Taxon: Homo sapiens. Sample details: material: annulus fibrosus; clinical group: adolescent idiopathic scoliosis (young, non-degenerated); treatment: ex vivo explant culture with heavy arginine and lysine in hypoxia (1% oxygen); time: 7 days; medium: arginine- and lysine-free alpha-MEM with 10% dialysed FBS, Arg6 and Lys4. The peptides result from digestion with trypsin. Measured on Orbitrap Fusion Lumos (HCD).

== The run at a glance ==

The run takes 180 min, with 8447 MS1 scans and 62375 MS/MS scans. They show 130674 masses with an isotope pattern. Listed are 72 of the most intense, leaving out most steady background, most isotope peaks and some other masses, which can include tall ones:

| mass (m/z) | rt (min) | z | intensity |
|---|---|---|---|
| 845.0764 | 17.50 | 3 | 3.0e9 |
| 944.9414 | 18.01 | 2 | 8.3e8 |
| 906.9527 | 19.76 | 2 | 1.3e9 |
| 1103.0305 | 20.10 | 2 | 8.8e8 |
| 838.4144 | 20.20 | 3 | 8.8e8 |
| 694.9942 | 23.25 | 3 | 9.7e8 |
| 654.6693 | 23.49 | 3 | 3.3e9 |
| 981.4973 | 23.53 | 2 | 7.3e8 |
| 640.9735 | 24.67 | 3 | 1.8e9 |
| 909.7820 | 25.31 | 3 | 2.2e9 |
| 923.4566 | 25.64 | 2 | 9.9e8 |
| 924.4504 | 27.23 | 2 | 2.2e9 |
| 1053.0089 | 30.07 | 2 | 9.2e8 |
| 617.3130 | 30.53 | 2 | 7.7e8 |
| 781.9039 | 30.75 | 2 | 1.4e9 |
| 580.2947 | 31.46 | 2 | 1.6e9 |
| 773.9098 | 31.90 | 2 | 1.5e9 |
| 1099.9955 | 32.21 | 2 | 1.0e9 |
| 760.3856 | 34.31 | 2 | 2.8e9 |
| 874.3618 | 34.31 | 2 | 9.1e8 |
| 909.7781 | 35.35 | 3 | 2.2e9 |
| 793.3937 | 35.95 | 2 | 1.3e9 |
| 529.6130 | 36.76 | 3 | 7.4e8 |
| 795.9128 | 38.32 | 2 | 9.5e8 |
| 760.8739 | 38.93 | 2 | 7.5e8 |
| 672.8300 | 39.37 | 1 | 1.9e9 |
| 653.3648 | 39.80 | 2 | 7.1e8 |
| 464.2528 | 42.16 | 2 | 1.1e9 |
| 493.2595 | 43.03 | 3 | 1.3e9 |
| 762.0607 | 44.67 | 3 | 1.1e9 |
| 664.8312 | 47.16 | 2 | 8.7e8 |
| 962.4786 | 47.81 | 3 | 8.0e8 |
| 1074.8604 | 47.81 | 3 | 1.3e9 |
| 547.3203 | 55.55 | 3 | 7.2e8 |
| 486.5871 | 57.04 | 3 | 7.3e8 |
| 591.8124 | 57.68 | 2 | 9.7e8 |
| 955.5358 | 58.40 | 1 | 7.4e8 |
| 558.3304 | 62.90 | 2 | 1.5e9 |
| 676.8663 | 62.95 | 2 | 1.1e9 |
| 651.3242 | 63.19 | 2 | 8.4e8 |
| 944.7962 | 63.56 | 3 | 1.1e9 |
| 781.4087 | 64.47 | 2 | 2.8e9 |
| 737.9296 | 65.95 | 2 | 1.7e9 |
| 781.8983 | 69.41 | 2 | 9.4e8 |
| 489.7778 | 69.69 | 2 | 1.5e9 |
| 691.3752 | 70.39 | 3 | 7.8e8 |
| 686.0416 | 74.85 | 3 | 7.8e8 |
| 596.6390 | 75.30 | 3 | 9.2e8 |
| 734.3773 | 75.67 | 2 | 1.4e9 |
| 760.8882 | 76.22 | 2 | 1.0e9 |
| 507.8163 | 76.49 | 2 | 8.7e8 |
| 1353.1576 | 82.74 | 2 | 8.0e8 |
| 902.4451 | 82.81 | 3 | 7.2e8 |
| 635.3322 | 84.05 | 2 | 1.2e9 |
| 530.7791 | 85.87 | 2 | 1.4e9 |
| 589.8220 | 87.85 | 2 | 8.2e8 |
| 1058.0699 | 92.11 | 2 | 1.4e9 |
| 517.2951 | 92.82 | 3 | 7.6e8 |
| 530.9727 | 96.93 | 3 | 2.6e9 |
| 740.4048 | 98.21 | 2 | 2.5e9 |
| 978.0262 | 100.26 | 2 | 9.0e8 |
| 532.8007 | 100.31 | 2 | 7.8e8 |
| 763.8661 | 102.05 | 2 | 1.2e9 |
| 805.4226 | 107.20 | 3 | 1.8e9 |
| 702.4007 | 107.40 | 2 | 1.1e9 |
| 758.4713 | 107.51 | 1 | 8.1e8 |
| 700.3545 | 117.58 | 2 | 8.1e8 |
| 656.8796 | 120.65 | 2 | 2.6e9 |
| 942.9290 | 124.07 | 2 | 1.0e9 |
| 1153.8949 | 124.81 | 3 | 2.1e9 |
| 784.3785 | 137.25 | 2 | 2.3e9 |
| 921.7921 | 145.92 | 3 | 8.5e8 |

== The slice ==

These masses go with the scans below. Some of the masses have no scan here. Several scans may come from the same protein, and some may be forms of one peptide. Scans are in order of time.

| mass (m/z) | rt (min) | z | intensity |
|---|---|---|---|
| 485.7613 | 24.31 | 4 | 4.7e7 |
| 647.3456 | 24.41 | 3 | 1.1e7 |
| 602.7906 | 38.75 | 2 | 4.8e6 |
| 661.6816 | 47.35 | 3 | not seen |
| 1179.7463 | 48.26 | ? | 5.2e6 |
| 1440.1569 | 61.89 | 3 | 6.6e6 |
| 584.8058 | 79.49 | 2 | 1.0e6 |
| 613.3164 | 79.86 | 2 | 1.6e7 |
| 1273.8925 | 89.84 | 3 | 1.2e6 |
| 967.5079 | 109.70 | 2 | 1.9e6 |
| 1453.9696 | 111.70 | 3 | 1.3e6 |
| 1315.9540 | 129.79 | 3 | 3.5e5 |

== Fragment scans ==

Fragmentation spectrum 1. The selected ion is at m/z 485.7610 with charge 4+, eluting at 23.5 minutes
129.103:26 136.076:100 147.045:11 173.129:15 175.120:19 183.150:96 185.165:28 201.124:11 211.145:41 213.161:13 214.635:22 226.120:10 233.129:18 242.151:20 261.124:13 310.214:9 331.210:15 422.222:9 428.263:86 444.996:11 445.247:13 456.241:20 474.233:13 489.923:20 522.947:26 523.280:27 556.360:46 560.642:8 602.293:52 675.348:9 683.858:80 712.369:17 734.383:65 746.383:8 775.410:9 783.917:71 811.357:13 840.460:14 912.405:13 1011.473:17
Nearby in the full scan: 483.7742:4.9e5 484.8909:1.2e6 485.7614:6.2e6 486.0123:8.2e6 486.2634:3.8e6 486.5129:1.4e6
What each peak is: 136.076 -> Imm-Y | 183.150 -> internal PI-CO | 428.263 -> y4 | 683.858 -> y13²⁺ | 783.917 -> y15²⁺ | 734.383 -> y14²⁺ | 556.360 -> y5 | 211.145 -> internal PI | 185.165 -> internal IV-CO | 523.280 -> y15³⁺ isotope | 522.947 -> y15³⁺ | 214.635 -> y4²⁺ | 489.923 -> y14³⁺ | 456.241 -> y13³⁺ | 175.120 -> y1 | 233.129 -> a2 | 173.129 -> internal VT-CO | 331.210 -> y3 | 840.460 -> y16²⁺ | 445.247 -> y17⁴⁺ isotope | 213.161 -> internal IV | 261.124 -> b2 | 444.996 -> y17⁴⁺ | 201.124 -> internal VT | 775.410 -> y15-NH3²⁺ | 310.214 -> internal PIV | 675.348 -> y13-NH3²⁺ | 560.642 -> y16³⁺
Rank 1: YPIVTPRPAC(cam)GGDKPGVR - high

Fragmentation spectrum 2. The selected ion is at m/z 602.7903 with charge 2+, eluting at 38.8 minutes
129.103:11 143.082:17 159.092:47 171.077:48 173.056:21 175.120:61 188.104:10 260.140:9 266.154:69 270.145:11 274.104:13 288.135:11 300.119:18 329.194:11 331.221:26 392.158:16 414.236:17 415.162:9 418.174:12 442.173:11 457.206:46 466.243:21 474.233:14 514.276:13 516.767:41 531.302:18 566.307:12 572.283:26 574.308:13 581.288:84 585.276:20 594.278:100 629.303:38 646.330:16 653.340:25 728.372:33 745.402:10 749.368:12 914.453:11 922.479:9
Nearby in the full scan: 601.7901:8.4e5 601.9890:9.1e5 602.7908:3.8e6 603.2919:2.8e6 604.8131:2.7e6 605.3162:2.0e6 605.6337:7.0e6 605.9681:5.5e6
What each peak is: 594.278 -> prec-NH3²⁺ | 266.154 -> y4²⁺ | 175.120 -> y1 | 159.092 -> Imm-W | 516.767 -> y8²⁺ | 629.303 -> y5-NH3 | 728.372 -> y6-NH3 | 331.221 -> y2 | 466.243 -> y7²⁺ | 173.056 -> b1 | 531.302 -> y4 | 646.330 -> y5 | 514.276 -> y4-NH3 | 274.104 -> b2 | 914.453 -> y7-NH3 | 288.135 -> internal TW | 442.173 -> b3-H2O | 745.402 -> y6 | 260.140 -> internal TW-CO
Rank 1: (carb)-ETWVDAERR - high

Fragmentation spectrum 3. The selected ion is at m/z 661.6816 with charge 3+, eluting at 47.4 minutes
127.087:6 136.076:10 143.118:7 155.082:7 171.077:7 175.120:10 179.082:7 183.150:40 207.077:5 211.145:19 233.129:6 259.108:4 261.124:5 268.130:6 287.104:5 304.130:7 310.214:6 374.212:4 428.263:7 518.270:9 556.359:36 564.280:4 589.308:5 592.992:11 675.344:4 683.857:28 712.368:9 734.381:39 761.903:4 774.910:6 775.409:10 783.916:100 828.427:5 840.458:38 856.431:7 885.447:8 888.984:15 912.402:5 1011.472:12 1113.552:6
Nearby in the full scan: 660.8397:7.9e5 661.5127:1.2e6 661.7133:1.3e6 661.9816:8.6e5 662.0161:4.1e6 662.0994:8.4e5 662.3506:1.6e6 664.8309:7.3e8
Against scan 1, this peptide measures about 43.01 Da heavier. The peaks in common include that scan's y1, y4, y5, y13²⁺, y14²⁺, y15²⁺ and y16²⁺. Moved by the same mass: scan 1's b2 to 304.130.
What each peak is: 783.916 -> y15²⁺ | 183.150 -> internal PI-CO | 734.381 -> y14²⁺ | 840.458 -> y16²⁺ | 556.359 -> y5 | 683.857 -> y13²⁺ | 211.145 -> internal PI | 888.984 -> y17²⁺ | 592.992 -> y17³⁺ | 136.076 -> Imm-Y | 175.120 -> y1 | 775.409 -> y15-NH3²⁺ | 179.082 -> a1 | 155.082 -> internal PG | 428.263 -> y4 | 304.130 -> b2 | 1113.552 -> y11 | 774.910 -> y15-H2O²⁺ | 127.087 -> internal PG-CO | 310.214 -> internal PIV | 207.077 -> b1 | 675.344 -> y13-NH3²⁺
Rank 1: (carb)-YPIVTPRPAC(cam)GGDKPGVR - moderate

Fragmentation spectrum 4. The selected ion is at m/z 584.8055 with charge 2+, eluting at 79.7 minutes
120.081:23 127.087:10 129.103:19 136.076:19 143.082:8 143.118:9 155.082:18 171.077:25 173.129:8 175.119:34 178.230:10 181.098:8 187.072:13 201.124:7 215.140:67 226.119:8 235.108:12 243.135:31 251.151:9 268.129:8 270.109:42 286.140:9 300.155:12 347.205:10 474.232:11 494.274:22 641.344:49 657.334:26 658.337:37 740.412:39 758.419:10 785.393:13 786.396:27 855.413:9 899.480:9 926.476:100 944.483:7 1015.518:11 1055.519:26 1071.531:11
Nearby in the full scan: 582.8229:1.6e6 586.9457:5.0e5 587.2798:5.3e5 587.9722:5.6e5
What each peak is: 926.476 -> y8 | 215.140 -> a2 | 641.344 -> y5 | 740.412 -> y6 | 175.119 -> y1 | 243.135 -> b2 | 1055.519 -> y9 | 120.081 -> Imm-F | 494.274 -> y4 | 187.072 -> internal EG | 300.155 -> b3 | 347.205 -> y3 | 286.140 -> internal GEV | 268.129 -> internal GEV-H2O
Rank 1: LEGEVFFATR - very high

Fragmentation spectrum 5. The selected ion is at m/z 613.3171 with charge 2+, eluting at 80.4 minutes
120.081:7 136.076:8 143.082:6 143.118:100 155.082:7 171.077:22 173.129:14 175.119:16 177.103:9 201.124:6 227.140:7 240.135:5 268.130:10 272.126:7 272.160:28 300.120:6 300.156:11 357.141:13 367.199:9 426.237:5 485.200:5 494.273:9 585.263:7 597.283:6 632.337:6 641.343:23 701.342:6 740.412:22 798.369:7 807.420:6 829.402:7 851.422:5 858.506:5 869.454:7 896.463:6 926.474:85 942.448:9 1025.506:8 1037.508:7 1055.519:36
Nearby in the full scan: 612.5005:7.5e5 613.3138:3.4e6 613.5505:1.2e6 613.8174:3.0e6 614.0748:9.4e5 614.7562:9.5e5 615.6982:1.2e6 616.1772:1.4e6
Compared with scan 4, this peptide measures about 57.02 Da heavier. Shared peaks include that scan's y1, y4, y5, y6, y8 and y9. Moved by the same mass: that scan's b2 to 300.156.
What each peak is: 143.118 -> a1 | 926.474 -> y8 | 1055.519 -> y9 | 272.160 -> a2 | 641.343 -> y5 | 740.412 -> y6 | 175.119 -> y1 | 300.156 -> b2 | 494.273 -> y4 | 1037.508 -> y9-H2O | 869.454 -> y7 | 120.081 -> Imm-F
Rank 1: (cam)-LEGEVFFATR - moderate

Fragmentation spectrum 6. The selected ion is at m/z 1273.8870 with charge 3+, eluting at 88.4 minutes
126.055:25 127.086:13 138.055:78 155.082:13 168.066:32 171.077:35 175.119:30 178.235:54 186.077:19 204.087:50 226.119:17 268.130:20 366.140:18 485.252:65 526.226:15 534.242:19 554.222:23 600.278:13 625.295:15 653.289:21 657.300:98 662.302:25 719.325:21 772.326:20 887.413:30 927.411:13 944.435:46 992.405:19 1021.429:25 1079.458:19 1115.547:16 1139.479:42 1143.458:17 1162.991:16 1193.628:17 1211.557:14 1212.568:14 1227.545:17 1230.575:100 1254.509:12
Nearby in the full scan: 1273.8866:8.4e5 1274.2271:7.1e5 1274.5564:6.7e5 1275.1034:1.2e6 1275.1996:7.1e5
What each peak is: 1021.429 -> y8 | 554.222 -> b5 | 653.289 -> b6 | 625.295 -> a6 | 526.226 -> a5
Rank 1: ETEGHVIC(cam)LC(cam)PPGYTGEHC(cam)NIDQEVC(cam)EEGWNK as its M+2 isotope - low

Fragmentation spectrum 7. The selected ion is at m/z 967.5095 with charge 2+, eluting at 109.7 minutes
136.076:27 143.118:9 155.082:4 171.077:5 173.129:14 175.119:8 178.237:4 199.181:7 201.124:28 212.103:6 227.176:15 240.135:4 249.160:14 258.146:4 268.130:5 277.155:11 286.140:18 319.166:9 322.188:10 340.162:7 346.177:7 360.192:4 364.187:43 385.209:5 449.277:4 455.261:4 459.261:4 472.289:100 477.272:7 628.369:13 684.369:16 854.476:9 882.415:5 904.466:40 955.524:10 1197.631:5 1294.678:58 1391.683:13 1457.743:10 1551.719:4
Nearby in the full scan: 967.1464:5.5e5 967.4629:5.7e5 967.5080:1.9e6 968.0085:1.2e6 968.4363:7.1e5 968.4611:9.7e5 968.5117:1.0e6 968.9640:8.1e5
What each peak is: 472.289 -> y4 | 1294.678 -> y12 | 364.187 -> b3 | 201.124 -> b2 | 136.076 -> Imm-Y | 684.369 -> y6 | 173.129 -> a2 | 249.160 -> internal YL-CO | 277.155 -> internal YL | 955.524 -> y9 | 1457.743 -> y13 | 854.476 -> y8 | 175.119 -> y1 | 477.272 -> b4 | 340.162 -> internal PNQ | 346.177 -> b3-H2O | 212.103 -> internal PN | 1197.631 -> y11 | 449.277 -> a4 | 459.261 -> b4-H2O | 455.261 -> y4-NH3
Rank 1: TVYLYPNQTGLPDPLSR - very high

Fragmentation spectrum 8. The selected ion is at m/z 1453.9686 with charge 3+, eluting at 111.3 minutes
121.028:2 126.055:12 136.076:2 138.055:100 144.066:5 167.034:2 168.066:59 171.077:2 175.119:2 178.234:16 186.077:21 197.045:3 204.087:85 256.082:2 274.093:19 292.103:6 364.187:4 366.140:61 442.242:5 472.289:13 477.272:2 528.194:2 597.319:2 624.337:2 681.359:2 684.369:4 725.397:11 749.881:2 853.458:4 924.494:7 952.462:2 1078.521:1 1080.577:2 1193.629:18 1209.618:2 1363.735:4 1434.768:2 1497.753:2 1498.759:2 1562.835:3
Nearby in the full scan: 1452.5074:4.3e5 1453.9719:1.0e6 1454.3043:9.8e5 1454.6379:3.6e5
What each peak is: none
Rank 1: unidentified

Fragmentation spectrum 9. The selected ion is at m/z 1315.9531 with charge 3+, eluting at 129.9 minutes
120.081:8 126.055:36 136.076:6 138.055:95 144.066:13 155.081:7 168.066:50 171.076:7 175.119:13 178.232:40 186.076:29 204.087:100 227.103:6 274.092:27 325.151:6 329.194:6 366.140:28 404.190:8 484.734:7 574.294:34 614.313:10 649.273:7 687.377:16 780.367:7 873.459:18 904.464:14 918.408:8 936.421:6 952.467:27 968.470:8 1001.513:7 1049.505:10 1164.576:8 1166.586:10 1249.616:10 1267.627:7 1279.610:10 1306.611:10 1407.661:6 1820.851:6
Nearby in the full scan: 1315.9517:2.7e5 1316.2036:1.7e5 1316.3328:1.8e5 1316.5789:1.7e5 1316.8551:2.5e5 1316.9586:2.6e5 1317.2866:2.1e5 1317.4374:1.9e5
What each peak is: 574.294 -> y5 | 873.459 -> y7 | 687.377 -> y6 | 175.119 -> y1 | 1166.586 -> b10 | 1279.610 -> y10 | 1049.505 -> b9-H2O | 1249.616 -> b11-H2O | 1164.576 -> y9 | 404.190 -> y3 | 120.081 -> Imm-F | 649.273 -> b5-H2O | 780.367 -> b6 | 1001.513 -> y8 | 1267.627 -> b11 | 936.421 -> b8-H2O | 136.076 -> Imm-Y | 1820.851 -> y15 | 1407.661 -> y11
Rank 1: (cam)-EQQSHLSSIVTPEEQEFVNNNAQDYQWIGLNDR - very low / EQQSH(cam)LSSIVTPEEQEFVNNNAQDYQWIGLNDR - very low

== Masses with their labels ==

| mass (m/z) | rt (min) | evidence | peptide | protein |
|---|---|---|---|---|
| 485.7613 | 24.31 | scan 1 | YPIVTPRPAC(cam)GGDKPGVR | ACAN |
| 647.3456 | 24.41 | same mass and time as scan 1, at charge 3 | YPIVTPRPAC(cam)GGDKPGVR | ACAN |
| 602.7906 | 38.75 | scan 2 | (carb)-ETWVDAERR | ACAN |
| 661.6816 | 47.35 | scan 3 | (carb)-YPIVTPRPAC(cam)GGDKPGVR (uncertain) | ACAN, if the peptide is right |
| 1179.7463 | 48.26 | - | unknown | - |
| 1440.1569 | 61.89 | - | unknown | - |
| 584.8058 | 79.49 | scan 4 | LEGEVFFATR | ACAN |
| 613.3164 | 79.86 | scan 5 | (cam)-LEGEVFFATR (uncertain) | ACAN, if the peptide is right |
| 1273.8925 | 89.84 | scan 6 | ETEGHVIC(cam)LC(cam)PPGYTGEHC(cam)NIDQEVC(cam)EEGWNK as its M+2 isotope (only a guess) | ACAN, if the peptide is right |
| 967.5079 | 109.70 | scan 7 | TVYLYPNQTGLPDPLSR | ACAN |
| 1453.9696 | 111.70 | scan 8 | unknown | - |
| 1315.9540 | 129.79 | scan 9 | (cam)-EQQSHLSSIVTPEEQEFVNNNAQDYQWIGLNDR (only a guess) | ACAN, if the peptide is right |

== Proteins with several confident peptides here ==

- Scans 1, 2, 4 and 7: 4 peptides of Aggrecan core protein (ACAN, P16112). These scans cover residues 576-585, 634-668 and 2339-2347 of its 2530 residues. Scans 3, 5, 6 and 9 may belong here too.